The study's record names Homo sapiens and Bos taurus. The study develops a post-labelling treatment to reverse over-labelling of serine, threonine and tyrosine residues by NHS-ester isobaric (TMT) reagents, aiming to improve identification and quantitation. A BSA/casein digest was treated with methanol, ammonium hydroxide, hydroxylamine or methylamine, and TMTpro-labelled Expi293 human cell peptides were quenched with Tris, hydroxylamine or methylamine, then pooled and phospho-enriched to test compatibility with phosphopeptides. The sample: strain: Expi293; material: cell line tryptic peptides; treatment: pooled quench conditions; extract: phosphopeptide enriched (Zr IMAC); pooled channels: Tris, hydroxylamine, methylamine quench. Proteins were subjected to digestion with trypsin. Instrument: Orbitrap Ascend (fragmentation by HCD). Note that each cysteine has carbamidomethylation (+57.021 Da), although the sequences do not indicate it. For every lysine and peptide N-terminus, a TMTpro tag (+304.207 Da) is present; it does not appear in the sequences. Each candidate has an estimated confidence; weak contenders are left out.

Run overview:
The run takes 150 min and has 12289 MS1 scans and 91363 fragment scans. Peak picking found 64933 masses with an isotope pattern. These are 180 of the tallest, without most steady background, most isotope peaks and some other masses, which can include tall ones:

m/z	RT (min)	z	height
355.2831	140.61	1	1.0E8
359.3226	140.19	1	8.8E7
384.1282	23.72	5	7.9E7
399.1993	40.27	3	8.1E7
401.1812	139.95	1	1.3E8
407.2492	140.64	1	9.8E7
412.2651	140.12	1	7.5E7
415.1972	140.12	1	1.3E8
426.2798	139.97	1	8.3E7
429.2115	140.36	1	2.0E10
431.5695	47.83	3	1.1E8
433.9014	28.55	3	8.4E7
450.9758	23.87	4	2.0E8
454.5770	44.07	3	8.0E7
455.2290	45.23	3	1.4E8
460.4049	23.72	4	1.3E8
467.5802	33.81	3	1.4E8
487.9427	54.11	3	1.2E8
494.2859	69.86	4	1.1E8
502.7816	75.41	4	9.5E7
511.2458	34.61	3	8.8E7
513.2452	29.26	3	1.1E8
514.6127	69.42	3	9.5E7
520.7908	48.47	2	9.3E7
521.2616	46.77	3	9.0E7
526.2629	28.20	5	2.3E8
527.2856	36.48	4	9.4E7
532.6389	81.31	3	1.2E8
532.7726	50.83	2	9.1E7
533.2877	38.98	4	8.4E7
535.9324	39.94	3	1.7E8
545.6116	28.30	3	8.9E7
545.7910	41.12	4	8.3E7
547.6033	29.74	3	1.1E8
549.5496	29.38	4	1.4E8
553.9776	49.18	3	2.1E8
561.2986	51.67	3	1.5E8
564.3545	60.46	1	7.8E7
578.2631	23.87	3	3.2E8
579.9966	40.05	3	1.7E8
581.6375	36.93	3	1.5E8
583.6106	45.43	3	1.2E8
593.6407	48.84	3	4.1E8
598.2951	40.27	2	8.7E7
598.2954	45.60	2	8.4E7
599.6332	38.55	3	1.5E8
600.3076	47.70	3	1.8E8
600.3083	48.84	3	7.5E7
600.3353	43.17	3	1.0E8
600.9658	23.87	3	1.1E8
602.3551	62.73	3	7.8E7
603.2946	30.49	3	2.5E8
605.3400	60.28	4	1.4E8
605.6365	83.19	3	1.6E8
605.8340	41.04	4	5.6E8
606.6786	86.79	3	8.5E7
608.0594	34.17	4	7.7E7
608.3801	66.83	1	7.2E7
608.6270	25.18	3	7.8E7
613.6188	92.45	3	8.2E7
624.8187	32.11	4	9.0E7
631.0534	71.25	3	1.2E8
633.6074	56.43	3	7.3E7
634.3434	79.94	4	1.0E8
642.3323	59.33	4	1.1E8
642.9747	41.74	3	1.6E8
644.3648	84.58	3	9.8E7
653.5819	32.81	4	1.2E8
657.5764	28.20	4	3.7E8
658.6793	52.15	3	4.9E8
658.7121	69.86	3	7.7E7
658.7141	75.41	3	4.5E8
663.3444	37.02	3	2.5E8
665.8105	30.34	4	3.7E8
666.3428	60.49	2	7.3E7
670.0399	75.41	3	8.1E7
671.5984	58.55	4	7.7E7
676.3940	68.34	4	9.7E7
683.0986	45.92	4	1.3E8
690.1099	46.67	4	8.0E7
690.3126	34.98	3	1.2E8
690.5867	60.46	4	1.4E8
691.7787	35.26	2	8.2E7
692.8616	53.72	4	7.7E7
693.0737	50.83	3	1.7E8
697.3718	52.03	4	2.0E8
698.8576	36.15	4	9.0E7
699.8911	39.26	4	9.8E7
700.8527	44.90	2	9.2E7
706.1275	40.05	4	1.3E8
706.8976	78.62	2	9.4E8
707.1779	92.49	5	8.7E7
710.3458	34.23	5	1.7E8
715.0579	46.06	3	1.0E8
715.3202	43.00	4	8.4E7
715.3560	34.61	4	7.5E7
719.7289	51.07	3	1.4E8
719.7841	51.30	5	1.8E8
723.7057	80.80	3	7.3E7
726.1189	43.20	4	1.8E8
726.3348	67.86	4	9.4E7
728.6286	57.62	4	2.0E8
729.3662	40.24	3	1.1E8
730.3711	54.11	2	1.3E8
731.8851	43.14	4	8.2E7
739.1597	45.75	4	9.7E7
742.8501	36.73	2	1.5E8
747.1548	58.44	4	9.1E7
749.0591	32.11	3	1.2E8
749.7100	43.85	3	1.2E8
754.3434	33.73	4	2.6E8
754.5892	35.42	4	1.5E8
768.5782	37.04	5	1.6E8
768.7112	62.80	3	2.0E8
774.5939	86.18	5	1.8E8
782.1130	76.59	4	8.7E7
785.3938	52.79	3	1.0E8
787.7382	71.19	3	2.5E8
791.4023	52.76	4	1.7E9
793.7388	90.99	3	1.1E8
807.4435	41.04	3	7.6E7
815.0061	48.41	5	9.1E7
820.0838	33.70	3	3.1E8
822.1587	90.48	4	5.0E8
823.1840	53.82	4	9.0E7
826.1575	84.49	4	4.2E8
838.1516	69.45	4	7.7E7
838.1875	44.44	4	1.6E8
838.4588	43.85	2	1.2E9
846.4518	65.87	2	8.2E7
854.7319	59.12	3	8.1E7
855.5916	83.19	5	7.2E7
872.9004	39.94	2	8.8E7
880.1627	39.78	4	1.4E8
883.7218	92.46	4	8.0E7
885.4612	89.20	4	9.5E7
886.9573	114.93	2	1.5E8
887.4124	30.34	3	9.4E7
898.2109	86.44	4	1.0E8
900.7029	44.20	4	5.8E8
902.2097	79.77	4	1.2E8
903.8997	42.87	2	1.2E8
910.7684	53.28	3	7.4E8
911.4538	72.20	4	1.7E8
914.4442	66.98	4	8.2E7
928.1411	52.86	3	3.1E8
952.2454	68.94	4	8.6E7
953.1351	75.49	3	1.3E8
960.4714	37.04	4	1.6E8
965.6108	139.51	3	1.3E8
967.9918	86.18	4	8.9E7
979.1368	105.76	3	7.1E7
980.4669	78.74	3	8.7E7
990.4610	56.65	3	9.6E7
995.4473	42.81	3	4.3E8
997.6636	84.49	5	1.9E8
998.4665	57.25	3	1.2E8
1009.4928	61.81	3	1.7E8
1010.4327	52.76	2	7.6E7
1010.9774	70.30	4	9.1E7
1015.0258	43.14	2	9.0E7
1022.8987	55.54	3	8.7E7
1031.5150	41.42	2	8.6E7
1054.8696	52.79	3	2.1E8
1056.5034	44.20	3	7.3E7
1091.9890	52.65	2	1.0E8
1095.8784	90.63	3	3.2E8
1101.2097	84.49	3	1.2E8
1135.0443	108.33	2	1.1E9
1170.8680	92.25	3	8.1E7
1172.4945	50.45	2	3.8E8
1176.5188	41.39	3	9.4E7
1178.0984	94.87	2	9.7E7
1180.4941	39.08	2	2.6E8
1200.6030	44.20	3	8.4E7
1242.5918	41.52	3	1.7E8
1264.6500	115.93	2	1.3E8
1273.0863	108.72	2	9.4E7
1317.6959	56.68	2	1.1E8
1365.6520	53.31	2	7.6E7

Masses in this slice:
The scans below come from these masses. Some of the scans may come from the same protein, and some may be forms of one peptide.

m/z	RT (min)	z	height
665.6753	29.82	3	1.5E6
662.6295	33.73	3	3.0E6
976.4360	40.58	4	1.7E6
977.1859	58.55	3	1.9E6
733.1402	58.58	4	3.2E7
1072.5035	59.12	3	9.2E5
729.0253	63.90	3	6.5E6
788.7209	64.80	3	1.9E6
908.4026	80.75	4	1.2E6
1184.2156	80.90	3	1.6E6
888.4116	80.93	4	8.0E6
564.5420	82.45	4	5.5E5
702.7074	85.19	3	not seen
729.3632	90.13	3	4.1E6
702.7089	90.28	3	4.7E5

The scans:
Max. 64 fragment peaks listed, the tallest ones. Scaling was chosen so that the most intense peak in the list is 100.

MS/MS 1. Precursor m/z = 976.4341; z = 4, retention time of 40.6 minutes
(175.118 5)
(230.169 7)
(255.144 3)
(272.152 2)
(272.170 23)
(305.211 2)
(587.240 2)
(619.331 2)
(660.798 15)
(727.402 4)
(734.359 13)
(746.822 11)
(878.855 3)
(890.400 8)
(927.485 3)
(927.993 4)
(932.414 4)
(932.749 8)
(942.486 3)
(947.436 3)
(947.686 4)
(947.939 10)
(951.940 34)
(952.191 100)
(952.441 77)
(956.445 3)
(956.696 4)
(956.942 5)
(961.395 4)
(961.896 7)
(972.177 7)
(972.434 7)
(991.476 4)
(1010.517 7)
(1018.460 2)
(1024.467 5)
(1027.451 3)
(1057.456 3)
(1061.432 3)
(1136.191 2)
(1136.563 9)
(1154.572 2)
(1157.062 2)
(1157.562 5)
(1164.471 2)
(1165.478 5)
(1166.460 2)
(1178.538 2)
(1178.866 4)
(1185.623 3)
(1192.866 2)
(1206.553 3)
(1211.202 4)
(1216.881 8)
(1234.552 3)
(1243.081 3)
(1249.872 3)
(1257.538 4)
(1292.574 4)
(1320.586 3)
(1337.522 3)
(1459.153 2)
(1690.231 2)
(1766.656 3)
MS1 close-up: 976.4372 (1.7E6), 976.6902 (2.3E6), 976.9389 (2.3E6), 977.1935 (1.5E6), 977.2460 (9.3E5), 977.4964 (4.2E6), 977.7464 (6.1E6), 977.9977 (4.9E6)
Assignment: GGAEDERGEDGDGEQDAEKDGS[Phospho]GPEGGIVEPR (fairly confident)
From: Zinc finger CCHC domain-containing protein 2 (ZCCHC2, Q9C0B9)
Ions assigned:
- y1 +R, 175.118
- y2 +P, 272.170
- y7, 727.402
- y10 +GPE, 1010.517
- y16++, 991.476
- b4, 619.331
- b5 +D, 734.359
- b10, 1320.586
- b10++, 660.798
- b12++ +GD, 746.822
- b16++, 961.395
- b18++ +AE, 1061.432
- b20+++ +KD, 890.400
- y2-NH3, 255.144
- y12-H3PO4, 1136.563
- y15-NH3++, 947.436
- y16-H3PO4++, 942.486
- y20-H3PO4++, 1157.062
- y22-H3PO4++, 1243.081
- precursor-H3PO4++++, 951.940
- precursor-NH3++++, 972.177
- intact tag, 305.211
- precursor-H3PO4++++ isotope, 952.191
- precursor-H3PO4++++ 2nd isotope, 952.441
- b16++ isotope, 961.896
- precursor-NH3++++ isotope, 972.434
- y20-H3PO4++ isotope, 1157.562

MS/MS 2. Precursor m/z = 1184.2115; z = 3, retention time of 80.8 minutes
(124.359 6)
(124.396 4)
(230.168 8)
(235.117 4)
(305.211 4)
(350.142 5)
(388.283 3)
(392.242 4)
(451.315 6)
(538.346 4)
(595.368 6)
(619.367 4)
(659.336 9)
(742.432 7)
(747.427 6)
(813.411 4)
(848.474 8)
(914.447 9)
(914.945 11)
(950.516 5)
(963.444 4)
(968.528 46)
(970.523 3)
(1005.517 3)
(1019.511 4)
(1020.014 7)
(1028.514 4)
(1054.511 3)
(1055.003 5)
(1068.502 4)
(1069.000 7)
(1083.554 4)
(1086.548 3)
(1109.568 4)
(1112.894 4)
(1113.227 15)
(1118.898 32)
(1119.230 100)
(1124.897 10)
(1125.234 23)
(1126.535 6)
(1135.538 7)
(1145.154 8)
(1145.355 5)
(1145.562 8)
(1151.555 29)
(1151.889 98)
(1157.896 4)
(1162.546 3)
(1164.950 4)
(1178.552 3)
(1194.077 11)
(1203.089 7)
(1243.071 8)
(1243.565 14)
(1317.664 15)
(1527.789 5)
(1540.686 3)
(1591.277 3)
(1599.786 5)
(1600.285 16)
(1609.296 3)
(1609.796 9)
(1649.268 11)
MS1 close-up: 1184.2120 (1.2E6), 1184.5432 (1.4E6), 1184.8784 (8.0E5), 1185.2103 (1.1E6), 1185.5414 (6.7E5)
Assignment: SGGLQTPECLS[Phospho]REGS[Phospho]PIPHDPEFGSK (leaning) / SGGLQT[Phospho]PECLSREGS[Phospho]PIPHDPEFGSK (doubtful)
Same sequence; the site is what is uncertain.
From: Forkhead box protein K1 (FOXK1, P85037)
Ions assigned for the first candidate:
- y1 +K, 451.315
- y2 +S, 538.346
- y3 +G, 595.368
- y4 +F, 742.432
- y6 +PE, 968.528
- y7 +D, 1083.554
- y9 +PH, 1317.664
- y9++, 659.336
- y11 +PI, 1527.789
- b1 +S, 392.242
- b4 +GGL, 619.367
- b5 +Q, 747.427
- b6 +T, 848.474
- y6-H2O, 950.516
- b17-H3PO4++, 1068.502
- b20-H3PO4++, 1243.071
- precursor-H3PO4+++, 1151.555
- int PHD, 350.142
- intact tag, 305.211
- b17-H3PO4++ isotope, 1069.000
- precursor-H3PO4+++ isotope, 1151.889
- b20-H3PO4++ isotope, 1243.565

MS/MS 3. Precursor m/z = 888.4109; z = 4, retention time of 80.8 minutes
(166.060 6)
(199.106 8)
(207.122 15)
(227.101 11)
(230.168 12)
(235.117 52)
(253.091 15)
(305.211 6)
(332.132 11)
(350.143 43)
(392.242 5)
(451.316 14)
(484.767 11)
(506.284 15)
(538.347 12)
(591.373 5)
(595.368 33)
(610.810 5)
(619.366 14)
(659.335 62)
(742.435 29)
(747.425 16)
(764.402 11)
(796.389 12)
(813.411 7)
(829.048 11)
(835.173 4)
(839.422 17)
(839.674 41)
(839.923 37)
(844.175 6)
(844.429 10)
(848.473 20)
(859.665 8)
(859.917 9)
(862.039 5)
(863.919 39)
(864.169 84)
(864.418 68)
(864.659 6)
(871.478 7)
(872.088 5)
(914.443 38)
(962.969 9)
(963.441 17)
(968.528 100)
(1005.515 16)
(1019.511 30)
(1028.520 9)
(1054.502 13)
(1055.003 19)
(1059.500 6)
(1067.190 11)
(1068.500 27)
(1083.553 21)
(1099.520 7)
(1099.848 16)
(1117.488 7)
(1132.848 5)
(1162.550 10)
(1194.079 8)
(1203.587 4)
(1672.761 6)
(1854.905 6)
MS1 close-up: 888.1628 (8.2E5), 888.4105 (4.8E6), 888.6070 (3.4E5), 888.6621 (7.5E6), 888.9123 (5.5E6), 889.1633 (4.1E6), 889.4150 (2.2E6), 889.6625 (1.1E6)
Assignment: SGGLQTPECLS[Phospho]REGS[Phospho]PIPHDPEFGSK (fairly confident) / SGGLQT[Phospho]PECLSREGS[Phospho]PIPHDPEFGSK (doubtful)
Same sequence; the site is what is uncertain.
From: Forkhead box protein K1 (FOXK1, P85037)
Ions assigned for the first candidate:
- y1 +K, 451.316
- y2 +S, 538.347
- y3 +G, 595.368
- y4 +F, 742.435
- y5 +E, 871.478
- y6 +P, 968.528
- y6++, 484.767
- y7 +D, 1083.553
- y8++ +H, 610.810
- y9++ +P, 659.335
- y11++ +PI, 764.402
- b1 +S, 392.242
- b3 +GG, 506.284
- b4 +L, 619.366
- b5 +Q, 747.425
- b6 +T, 848.473
- b17++, 1117.488
- y8-NH3, 1203.587
- b15-H3PO4++, 963.441
- b17-H3PO4++, 1068.500
- a4, 591.373
- precursor-H3PO4++++, 863.919
- int PHD, 350.143
- intact tag, 305.211
- precursor-H3PO4++++ isotope, 864.169
- precursor-H3PO4++++ 2nd isotope, 864.418

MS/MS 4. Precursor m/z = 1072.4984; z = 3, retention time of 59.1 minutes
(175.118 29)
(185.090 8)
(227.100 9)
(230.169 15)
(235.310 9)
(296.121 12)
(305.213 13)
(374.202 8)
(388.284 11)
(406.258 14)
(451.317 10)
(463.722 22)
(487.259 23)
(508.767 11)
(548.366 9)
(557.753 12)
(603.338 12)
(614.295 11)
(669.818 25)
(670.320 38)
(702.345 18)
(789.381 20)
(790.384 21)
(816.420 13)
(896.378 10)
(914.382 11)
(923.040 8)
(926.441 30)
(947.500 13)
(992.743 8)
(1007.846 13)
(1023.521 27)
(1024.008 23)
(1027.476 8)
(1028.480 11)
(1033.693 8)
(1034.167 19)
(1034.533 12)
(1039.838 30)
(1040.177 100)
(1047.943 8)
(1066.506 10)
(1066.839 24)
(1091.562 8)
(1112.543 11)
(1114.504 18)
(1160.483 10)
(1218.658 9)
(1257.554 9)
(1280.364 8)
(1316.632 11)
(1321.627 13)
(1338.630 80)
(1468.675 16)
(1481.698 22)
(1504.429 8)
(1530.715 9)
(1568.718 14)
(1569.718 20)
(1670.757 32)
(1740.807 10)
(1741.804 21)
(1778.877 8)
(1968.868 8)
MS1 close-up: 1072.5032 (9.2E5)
Assignment: TQS[Phospho]GSSLSLASAATTEPESVHSGGTPSQR picked at isotope +1 (leaning) / TQSGS[Phospho]SLSLASAATTEPESVHSGGTPSQR picked at isotope +1 (doubtful)
Same sequence; the site is what is uncertain.
From: Calmodulin-regulated spectrin-associated protein 1 (CAMSAP1, Q5T5Y3)
Ions assigned for the first candidate:
- y1 +R, 175.118
- y4 +PSQ, 487.259
- y7 +GGT, 702.345
- y8 +S, 789.381
- y9 +H, 926.441
- y9++, 463.722
- y11 +SV, 1112.543
- y13 +PE, 1338.630
- y13++, 669.818
- y15 +TE, 1568.718
- y17 +AT, 1740.807
- b1 +T, 406.258
- b10, 1316.632
- b3-H3PO4, 603.338
- b6-H2O, 914.382
- b7-H3PO4, 947.500
- b7-H2O, 1027.476
- b8-H3PO4, 1034.533
- b8-H2O, 1114.504
- b10-H3PO4, 1218.658
- intact tag, 305.213
- y13++ isotope, 670.320
- y8 isotope, 790.384
- b7-H2O isotope, 1028.480
- y15 isotope, 1569.718
- y17 isotope, 1741.804

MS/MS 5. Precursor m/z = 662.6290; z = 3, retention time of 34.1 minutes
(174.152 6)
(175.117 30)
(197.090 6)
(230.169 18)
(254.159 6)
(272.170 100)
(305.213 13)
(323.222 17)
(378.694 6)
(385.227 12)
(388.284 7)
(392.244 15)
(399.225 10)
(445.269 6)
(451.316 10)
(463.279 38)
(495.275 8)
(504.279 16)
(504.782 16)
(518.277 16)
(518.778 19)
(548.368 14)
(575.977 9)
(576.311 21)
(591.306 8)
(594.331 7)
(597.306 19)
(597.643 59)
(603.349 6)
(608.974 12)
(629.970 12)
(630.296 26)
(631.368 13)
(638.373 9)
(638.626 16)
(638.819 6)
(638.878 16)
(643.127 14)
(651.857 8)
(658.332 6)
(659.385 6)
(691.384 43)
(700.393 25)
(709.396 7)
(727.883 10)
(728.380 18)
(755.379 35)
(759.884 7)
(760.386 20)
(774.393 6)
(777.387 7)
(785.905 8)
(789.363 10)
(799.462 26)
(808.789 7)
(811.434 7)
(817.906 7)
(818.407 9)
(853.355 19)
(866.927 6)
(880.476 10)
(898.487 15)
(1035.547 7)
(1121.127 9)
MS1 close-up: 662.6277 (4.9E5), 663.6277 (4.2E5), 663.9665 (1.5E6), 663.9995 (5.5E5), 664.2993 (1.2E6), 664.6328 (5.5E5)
Assignment: SAPAS[Phospho]PTHPGLM[Oxidation]S[Phospho]PR (fairly confident)
From: Forkhead box protein K1 (FOXK1, P85037)
Ions assigned:
- y1 +R, 175.117
- y2 +P, 272.170
- y7, 853.355
- b1 +S, 392.244
- b2 +A, 463.279
- b4 +PA, 631.368
- y2-H2O, 254.159
- y6-H3PO4, 658.332
- y7-H3PO4, 755.379
- y7-CH4SO, 789.363
- b2-H2O, 445.269
- b5-H3PO4, 700.393
- b7-H3PO4, 898.487
- b8-H3PO4, 1035.547
- b8-H3PO4++, 518.277
- b11-H3PO4++, 651.857
- precursor-H3PO4+++, 629.970
- intact tag, 305.213
- b8-H3PO4++ isotope, 518.778

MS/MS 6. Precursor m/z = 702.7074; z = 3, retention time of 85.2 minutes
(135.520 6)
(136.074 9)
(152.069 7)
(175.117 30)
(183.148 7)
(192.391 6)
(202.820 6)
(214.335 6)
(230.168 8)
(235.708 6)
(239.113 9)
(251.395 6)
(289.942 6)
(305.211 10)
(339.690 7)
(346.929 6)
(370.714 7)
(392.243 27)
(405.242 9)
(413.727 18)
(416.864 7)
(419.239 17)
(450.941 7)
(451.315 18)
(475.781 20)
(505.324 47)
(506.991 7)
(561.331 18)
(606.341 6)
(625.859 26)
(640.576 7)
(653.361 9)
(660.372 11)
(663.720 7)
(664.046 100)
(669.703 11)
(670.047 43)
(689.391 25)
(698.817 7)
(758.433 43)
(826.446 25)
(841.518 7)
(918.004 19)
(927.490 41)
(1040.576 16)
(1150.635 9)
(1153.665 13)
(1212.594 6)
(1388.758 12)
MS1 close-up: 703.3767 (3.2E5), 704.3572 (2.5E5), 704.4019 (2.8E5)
Assignment: SLPSS[Phospho]PLLTHQSISVR (fairly confident) / SLPS[Phospho]SPLLTHQSISVR (doubtful)
Same sequence; the site is what is uncertain.
From: Tetratricopeptide repeat, ankyrin repeat and coiled-coil containing 2 (TANC2, A0AAA9T541, Bos taurus)
Ions assigned for the first candidate:
- y1 +R, 175.117
- y5, 561.331
- y6 +Q, 689.391
- y7 +H, 826.446
- y7++, 413.727
- y8 +T, 927.490
- y9 +L, 1040.576
- y10 +L, 1153.665
- y11++ +P, 625.859
- b1 +S, 392.243
- b2 +L, 505.324
- y12-H3PO4++, 660.372
- b5-H3PO4, 758.433
- precursor-H3PO4+++, 670.047
- int TH, 239.113
- intact tag, 305.211

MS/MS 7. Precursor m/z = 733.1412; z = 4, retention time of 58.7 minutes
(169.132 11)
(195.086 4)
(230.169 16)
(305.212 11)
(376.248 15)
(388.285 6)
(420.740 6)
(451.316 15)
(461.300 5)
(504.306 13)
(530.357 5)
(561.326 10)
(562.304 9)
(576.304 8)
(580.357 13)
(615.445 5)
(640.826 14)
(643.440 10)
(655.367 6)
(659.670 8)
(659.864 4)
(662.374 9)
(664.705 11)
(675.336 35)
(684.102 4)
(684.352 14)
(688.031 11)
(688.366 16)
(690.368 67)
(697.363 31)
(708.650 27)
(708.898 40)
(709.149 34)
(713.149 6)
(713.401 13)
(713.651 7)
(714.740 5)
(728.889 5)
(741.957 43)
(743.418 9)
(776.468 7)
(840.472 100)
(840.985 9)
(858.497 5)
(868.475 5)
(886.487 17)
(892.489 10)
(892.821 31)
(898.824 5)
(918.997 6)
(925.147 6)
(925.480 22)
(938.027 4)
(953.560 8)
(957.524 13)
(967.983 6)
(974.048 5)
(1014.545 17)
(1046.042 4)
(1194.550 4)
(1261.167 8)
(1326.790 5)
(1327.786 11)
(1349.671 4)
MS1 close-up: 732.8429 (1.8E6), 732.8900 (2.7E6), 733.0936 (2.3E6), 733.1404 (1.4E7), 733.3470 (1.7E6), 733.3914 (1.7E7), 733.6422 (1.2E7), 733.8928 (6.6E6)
Assignment: AQGEPVAGHES[Phospho]PKIPYEK (confident)
From: Protein transport protein Sec31A (SEC31A, O94979)
Ions assigned:
- y1 +K, 451.316
- y2 +E, 580.357
- y3 +Y, 743.418
- y4 +P, 840.472
- y4++, 420.740
- y5 +I, 953.560
- y7++ +PK, 741.957
- b1 +A, 376.248
- b2 +Q, 504.306
- b3 +G, 561.326
- b4 +E, 690.368
- b6 +PV, 886.487
- b7 +A, 957.524
- b8 +G, 1014.545
- b9++ +H, 576.304
- b10++ +E, 640.826
- b13+++ +S[Phospho]PK, 659.670
- b14+++ +I, 697.363
- y8-H3PO4++, 776.468
- y9-H3PO4++, 840.985
- y11-H3PO4++, 938.027
- b6-H2O, 868.475
- b11-H3PO4, 1349.671
- b11-H3PO4++, 675.336
- a4, 662.374
- a6, 858.497
- precursor-H3PO4++++, 708.650
- precursor-NH3++++, 728.889
- int GH, 195.086
- int PK, 530.357
- int PKI, 643.440
- intact tag, 305.212
- precursor-H3PO4++++ isotope, 708.898
- precursor-H3PO4++++ 2nd isotope, 709.149

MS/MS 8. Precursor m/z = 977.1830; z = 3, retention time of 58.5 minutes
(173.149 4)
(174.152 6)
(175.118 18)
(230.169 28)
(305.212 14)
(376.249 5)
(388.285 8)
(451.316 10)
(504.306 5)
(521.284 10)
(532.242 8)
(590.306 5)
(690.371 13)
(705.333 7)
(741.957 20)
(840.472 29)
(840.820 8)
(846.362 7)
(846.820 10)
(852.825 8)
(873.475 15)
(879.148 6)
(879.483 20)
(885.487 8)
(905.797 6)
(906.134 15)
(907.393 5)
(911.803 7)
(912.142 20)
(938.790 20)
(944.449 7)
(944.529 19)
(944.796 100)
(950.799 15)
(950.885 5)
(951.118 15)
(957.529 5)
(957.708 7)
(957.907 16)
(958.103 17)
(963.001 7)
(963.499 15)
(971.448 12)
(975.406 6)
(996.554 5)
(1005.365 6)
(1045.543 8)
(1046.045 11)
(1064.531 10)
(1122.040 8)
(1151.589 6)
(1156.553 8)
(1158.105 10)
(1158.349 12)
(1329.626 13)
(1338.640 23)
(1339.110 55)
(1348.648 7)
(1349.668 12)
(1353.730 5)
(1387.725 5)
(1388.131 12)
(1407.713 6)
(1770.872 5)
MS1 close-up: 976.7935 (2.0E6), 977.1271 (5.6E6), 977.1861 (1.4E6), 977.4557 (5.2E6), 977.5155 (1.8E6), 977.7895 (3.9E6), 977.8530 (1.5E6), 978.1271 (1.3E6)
The same neutral mass as scan 7, at another charge and at about the same time. Recurring here: that scan's b1, b2, b4, b7, y1, y4 and y7++.
Assignment: AQGEPVAGHES[Phospho]PKIPYEK (fairly confident)
From: Protein transport protein Sec31A (SEC31A, O94979)
Ions assigned:
- y1 +K, 451.316
- y4 +PYE, 840.472
- y7++ +PKI, 741.957
- b1 +A, 376.249
- b2 +Q, 504.306
- b4 +GE, 690.371
- b7 +PVA, 957.529
- b14++, 1045.543
- b11-H3PO4, 1349.668
- precursor-H3PO4+++, 944.529
- intact tag, 305.212
- b14++ isotope, 1046.045

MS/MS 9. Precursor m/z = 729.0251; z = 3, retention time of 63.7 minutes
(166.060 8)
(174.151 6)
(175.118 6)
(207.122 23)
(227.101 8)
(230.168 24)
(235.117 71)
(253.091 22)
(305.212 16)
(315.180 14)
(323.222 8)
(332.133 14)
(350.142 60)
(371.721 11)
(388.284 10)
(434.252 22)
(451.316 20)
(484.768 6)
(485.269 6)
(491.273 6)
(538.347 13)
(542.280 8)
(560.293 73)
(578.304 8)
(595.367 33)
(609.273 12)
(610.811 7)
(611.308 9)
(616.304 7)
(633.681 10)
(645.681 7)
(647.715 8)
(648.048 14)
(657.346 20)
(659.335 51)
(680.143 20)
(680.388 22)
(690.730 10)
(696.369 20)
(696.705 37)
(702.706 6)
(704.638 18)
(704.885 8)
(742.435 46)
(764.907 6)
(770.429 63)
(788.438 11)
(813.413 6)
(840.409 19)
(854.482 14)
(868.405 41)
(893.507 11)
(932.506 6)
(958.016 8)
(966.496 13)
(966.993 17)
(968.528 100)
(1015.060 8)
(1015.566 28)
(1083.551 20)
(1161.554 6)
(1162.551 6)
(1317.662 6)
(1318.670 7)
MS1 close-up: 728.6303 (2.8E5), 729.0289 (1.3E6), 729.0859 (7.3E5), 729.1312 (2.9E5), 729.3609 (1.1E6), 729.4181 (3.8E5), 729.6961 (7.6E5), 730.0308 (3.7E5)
Against scan 3, the neutral mass is about 1365.56 Da lighter. The peaks in common include that scan's y2, y3, y4, y6, y6++, y7, y8++ and y9++.
Assignment: EGS[Phospho]PIPHDPEFGSK (confident)
From: Forkhead box protein K1 (FOXK1, P85037)
Ions assigned:
- y1 +K, 451.316
- y2 +S, 538.347
- y3 +G, 595.367
- y4 +F, 742.435
- y4++, 371.721
- y6 +PE, 968.528
- y6++, 484.768
- y7 +D, 1083.551
- y7++, 542.280
- y8++ +H, 610.811
- y9 +P, 1317.662
- y9++, 659.335
- b1 +E, 434.252
- b2 +G, 491.273
- b5 +S[Phospho]PI, 868.405
- b8++ +PHD, 609.273
- b3-H3PO4, 560.293
- b4-H3PO4, 657.346
- b5-H3PO4, 770.429
- a5, 840.409
- precursor-H3PO4+++, 696.369
- int PH-CO, 207.122
- int PE, 227.101
- int PH, 235.117
- int HD, 253.091
- int PHD, 350.142
- intact tag, 305.212
- y6++ isotope, 485.269
- y8++ isotope, 611.308
- precursor-H3PO4+++ isotope, 696.705
- y9 isotope, 1318.670

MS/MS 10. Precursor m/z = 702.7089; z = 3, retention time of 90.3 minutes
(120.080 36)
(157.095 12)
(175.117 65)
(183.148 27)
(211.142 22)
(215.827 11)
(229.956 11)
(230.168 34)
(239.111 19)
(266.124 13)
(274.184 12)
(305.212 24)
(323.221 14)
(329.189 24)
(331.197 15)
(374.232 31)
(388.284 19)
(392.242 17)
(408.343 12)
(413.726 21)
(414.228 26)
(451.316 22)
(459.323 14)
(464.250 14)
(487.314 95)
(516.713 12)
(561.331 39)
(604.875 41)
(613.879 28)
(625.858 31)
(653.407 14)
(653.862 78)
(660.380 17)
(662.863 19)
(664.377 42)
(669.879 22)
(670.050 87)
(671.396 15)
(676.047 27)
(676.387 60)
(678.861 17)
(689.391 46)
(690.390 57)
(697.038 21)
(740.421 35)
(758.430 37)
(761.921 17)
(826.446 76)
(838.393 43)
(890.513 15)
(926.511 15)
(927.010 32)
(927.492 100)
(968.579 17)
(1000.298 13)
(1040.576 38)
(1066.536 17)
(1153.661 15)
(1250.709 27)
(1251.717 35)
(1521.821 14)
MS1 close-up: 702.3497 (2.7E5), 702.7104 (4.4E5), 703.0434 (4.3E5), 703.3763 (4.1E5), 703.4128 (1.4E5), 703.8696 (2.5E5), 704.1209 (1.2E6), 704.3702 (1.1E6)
The same precursor as scan 6, but 5 min later. A modification may sit on another residue here, which would move the fragments between the two sites. The peaks in common include scan 6's y5, y6, y7, y7++, y8, y9, y10 and y11++.
Assignment: S[Phospho]LPSSPLLTHQSISVR (leaning) / SLPS[Phospho]SPLLTHQSISVR (doubtful) / SLPSS[Phospho]PLLTHQSISVR (doubtful)
Same sequence; the site is what is uncertain.
From: Tetratricopeptide repeat, ankyrin repeat and coiled-coil containing 2 (TANC2, A0AAA9T541, Bos taurus)
Ions assigned for the first candidate:
- y1 +R, 175.117
- y2 +V, 274.184
- y5 +SIS, 561.331
- y6 +Q, 689.391
- y7 +H, 826.446
- y7++, 413.726
- y8 +T, 927.492
- y8++, 464.250
- y9 +L, 1040.576
- y10 +L, 1153.661
- y11 +P, 1250.709
- y11++, 625.858
- y14 +PSS, 1521.821
- b7, 1066.536
- b2-H3PO4, 487.314
- b4-H3PO4, 671.396
- b5-H3PO4, 758.430
- b5-H2O, 838.393
- b10-H3PO4++, 660.380
- precursor-H3PO4+++, 670.050
- precursor-NH3+++, 697.038
- int LP-CO, 183.148
- int LP, 211.142
- int TH, 239.111
- int HQ, 266.124
- int PLLTHQ, 690.390
- intact tag, 305.212
- y11 isotope, 1251.717

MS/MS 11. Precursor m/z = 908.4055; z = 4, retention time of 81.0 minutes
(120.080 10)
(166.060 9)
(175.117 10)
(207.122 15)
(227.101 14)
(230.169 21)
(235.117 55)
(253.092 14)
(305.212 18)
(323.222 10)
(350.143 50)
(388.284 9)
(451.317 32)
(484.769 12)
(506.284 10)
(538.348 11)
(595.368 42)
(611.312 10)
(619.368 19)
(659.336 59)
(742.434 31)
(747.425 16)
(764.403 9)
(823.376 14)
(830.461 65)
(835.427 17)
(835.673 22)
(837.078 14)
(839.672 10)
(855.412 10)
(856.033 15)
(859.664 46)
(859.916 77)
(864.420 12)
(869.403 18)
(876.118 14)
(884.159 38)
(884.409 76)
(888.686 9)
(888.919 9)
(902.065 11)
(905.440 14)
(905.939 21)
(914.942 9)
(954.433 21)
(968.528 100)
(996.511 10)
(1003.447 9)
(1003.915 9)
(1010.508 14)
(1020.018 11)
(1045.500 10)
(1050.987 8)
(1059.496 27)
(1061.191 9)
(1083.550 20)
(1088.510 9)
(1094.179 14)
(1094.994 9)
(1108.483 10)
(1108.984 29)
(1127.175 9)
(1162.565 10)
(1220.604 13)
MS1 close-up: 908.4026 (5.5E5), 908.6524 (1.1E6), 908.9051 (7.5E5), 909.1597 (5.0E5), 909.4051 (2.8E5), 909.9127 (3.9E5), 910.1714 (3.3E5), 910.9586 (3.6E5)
Relative to scan 3, this peptide measures about 79.98 Da heavier. The peaks in common include that scan's y2, y3, y4, y6, y6++, y7, y9++ and y11++.
Assignment: SGGLQT[Phospho]PECLS[Phospho]REGS[Phospho]PIPHDPEFGSK (confident)
From: Forkhead box protein K1 (FOXK1, P85037)
Ions assigned:
- y1 +K, 451.317
- y2 +S, 538.348
- y3 +G, 595.368
- y4 +F, 742.434
- y6 +PE, 968.528
- y6++, 484.769
- y7 +D, 1083.550
- y8 +H, 1220.604
- y9++ +P, 659.336
- y11++ +PI, 764.403
- b3 +SGG, 506.284
- b4 +L, 619.368
- b5 +Q, 747.425
- b6-H3PO4, 830.461
- b17-H3PO4++, 1108.483
- int PHD, 350.143
- imm(F), 120.080
- intact tag, 305.212

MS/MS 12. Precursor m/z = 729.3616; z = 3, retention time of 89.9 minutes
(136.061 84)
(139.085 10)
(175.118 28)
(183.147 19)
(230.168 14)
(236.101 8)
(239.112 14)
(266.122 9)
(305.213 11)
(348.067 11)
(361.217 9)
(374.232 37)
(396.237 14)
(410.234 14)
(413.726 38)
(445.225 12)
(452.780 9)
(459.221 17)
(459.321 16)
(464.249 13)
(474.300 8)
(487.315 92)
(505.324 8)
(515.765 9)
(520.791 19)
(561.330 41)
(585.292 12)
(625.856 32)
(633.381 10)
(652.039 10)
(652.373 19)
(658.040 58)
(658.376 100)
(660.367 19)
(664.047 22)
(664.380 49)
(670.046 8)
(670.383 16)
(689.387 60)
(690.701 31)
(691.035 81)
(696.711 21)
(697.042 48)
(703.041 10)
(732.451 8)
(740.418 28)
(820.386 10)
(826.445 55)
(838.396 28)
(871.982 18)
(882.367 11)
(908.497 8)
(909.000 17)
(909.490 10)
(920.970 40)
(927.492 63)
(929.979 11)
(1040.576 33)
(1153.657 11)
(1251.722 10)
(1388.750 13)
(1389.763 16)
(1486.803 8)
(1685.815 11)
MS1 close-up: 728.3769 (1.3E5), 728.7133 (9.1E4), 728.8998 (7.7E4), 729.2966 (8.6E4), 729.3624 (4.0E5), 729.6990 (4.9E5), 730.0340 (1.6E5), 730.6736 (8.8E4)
Relative to scan 6, the neutral mass is about 79.96 Da heavier. The peaks in common include scan 6's y5, y6, y7, y7++, y8, y9, y10 and y11++. Moved by the same mass: that scan's b2 to 585.292.
Assignment: S[Phospho]LPSS[Phospho]PLLTHQSISVR (fairly confident)
From: Tetratricopeptide repeat, ankyrin repeat and coiled-coil containing 2 (TANC2, A0AAA9T541, Bos taurus)
Ions assigned:
- y1 +R, 175.118
- y3 +SV, 361.217
- y4 +I, 474.300
- y5 +S, 561.330
- y6 +Q, 689.387
- y7 +H, 826.445
- y7++, 413.726
- y8 +T, 927.492
- y8++, 464.249
- y9 +L, 1040.576
- y9++, 520.791
- y10 +L, 1153.657
- y11++ +P, 625.856
- b2 +S[Phospho]L, 585.292
- y12-H3PO4++, 660.367
- b2-H3PO4, 487.315
- b5-H3PO4, 838.396
- precursor-H3PO4+++, 696.711
- intact tag, 305.213
- precursor-H3PO4+++ isotope, 697.042

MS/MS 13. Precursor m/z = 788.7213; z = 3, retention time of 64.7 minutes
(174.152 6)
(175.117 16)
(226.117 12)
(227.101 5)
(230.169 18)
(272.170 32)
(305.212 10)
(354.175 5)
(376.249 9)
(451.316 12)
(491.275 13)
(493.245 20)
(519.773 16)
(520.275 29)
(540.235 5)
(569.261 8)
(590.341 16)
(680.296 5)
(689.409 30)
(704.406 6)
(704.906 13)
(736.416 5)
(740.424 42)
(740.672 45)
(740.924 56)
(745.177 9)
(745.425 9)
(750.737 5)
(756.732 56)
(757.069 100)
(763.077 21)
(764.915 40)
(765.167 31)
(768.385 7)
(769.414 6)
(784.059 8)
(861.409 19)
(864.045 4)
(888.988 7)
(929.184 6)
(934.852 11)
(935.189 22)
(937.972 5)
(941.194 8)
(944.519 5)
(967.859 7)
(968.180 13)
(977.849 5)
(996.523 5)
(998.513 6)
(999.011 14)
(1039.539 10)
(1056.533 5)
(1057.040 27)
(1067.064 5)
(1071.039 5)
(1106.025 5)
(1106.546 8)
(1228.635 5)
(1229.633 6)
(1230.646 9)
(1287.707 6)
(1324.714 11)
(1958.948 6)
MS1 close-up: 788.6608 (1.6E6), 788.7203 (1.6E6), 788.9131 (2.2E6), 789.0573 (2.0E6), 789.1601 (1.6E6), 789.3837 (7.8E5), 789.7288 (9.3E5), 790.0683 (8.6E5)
Assignment: ADVVPQQADPEFPRAS[Phospho]PR (fairly confident)
From: Calmodulin-regulated spectrin-associated protein 1 (CAMSAP1, Q5T5Y3)
Ions assigned:
- y1 +R, 175.117
- y2 +P, 272.170
- b1 +A, 376.249
- b2 +D, 491.275
- b3 +V, 590.341
- b4 +V, 689.409
- b9, 1228.635
- y9-H3PO4++, 519.773
- intact tag, 305.212
- b9 isotope, 1229.633

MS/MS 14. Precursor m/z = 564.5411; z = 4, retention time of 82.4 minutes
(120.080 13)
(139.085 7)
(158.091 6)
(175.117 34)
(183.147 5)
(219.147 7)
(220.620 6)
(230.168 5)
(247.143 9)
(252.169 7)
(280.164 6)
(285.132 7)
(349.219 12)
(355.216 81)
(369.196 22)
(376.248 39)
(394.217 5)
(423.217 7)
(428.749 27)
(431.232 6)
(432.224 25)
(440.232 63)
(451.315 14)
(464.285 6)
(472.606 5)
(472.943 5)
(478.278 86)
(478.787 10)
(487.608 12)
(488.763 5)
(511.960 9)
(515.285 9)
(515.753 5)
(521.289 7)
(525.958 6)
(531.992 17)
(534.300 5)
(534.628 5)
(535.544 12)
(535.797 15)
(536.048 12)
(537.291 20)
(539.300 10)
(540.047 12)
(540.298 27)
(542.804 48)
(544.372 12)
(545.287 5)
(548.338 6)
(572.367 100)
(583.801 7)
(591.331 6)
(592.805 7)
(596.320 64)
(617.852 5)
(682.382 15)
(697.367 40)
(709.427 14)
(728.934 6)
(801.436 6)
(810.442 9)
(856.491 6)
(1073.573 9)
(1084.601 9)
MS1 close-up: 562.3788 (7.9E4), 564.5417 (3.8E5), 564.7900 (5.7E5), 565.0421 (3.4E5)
Assignment: APVHFVEPLS[Phospho]PTGVAGHR (confident)
From: Calmodulin-regulated spectrin-associated protein 1 (CAMSAP1, Q5T5Y3)
Ions assigned:
- y1 +R, 175.117
- y3 +GH, 369.196
- y4 +A, 440.232
- y4++, 220.620
- y5 +V, 539.300
- y6 +G, 596.320
- y7 +T, 697.367
- b1 +A, 376.248
- b3 +PV, 572.367
- b4 +H, 709.427
- b4++, 355.216
- b5 +F, 856.491
- b5++, 428.749
- b6++ +V, 478.278
- b7 +E, 1084.601
- b7++, 542.804
- b8++ +P, 591.331
- y1-NH3, 158.091
- y9-H3PO4++, 432.224
- y10-H3PO4++, 488.763
- y11-H3PO4, 1073.573
- y11-H3PO4++, 537.291
- b10-H3PO4++, 682.382
- a3, 544.372
- precursor-H3PO4++++, 540.047
- int FV-CO, 219.147
- int FV, 247.143
- int HF, 285.132
- imm(F), 120.080
- precursor-H3PO4++++ isotope, 540.298

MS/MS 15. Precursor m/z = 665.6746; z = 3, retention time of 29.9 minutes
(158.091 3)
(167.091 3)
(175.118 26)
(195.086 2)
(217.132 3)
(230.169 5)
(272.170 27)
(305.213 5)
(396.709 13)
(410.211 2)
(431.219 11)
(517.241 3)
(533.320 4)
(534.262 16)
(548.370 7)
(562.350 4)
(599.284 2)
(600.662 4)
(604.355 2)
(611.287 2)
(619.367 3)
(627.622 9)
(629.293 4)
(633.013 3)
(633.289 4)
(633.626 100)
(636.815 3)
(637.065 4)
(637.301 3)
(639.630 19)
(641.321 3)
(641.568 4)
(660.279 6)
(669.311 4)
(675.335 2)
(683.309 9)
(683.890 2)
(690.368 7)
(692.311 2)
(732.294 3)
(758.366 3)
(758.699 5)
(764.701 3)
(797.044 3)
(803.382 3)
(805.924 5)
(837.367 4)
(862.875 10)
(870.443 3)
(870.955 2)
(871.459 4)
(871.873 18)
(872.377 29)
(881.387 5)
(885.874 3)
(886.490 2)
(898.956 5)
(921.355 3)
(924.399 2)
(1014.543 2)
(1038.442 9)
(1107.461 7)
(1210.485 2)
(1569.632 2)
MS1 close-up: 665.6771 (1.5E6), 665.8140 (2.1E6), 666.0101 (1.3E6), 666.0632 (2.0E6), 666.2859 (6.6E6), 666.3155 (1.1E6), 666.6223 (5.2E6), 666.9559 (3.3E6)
Compared with scan 7, the neutral mass is about 934.53 Da lighter. The peaks in common include that scan's b4, b6 and b8.
Assignment: AQGEPVAGHES[Phospho]PK (fairly confident)
From: Protein transport protein Sec31A (SEC31A, O94979)
Ions assigned:
- y2 +PK, 548.370
- b4, 690.368
- b6 +PV, 886.490
- b8 +AG, 1014.543
- b11-H3PO4++, 675.335
- precursor-H3PO4+++, 633.013
- intact tag, 305.213

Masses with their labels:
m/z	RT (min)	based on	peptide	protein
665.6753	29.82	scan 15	AQGEPVAGHES[Phospho]PK	SEC31A
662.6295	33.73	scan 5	SAPAS[Phospho]PTHPGLM[Oxidation]S[Phospho]PR	FOXK1
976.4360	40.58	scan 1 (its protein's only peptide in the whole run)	GGAEDERGEDGDGEQDAEKDGS[Phospho]GPEGGIVEPR	ZCCHC2 (rests on one peptide)
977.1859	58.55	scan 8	AQGEPVAGHES[Phospho]PKIPYEK	SEC31A
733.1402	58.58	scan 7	AQGEPVAGHES[Phospho]PKIPYEK	SEC31A
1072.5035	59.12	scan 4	TQS[Phospho]GSSLSLASAATTEPESVHSGGTPSQR picked at isotope +1 (site uncertain)	CAMSAP1
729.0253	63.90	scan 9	EGS[Phospho]PIPHDPEFGSK	FOXK1
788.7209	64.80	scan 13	ADVVPQQADPEFPRAS[Phospho]PR	CAMSAP1
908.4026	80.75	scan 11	SGGLQT[Phospho]PECLS[Phospho]REGS[Phospho]PIPHDPEFGSK	FOXK1
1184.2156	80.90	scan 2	SGGLQTPECLS[Phospho]REGS[Phospho]PIPHDPEFGSK (site uncertain)	FOXK1
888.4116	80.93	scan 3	SGGLQTPECLS[Phospho]REGS[Phospho]PIPHDPEFGSK (site uncertain)	FOXK1
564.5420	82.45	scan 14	APVHFVEPLS[Phospho]PTGVAGHR	CAMSAP1
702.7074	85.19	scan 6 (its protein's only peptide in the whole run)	SLPSS[Phospho]PLLTHQSISVR (site uncertain)	TANC2 (rests on one peptide)
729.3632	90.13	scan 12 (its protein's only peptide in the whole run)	S[Phospho]LPSS[Phospho]PLLTHQSISVR	TANC2 (rests on one peptide)
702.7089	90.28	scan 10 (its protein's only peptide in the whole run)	S[Phospho]LPSSPLLTHQSISVR (site uncertain)	TANC2 (rests on one peptide)

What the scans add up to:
- Scans 2, 3, 5, 9 and 11: 3 peptides of Forkhead box protein K1 (FOXK1, P85037). These scans cover residues 416-456 of its 733 residues.
- Scans 4, 13 and 14: 3 peptides of Calmodulin-regulated spectrin-associated protein 1 (CAMSAP1, Q5T5Y3). These scans cover residues 548-565, 1071-1088 and 1396-1424 of its 1602 residues.
- Scans 7, 8 and 15: 2 peptides of Protein transport protein Sec31A (SEC31A, O94979). These scans cover residues 789-806 of its 1220 residues.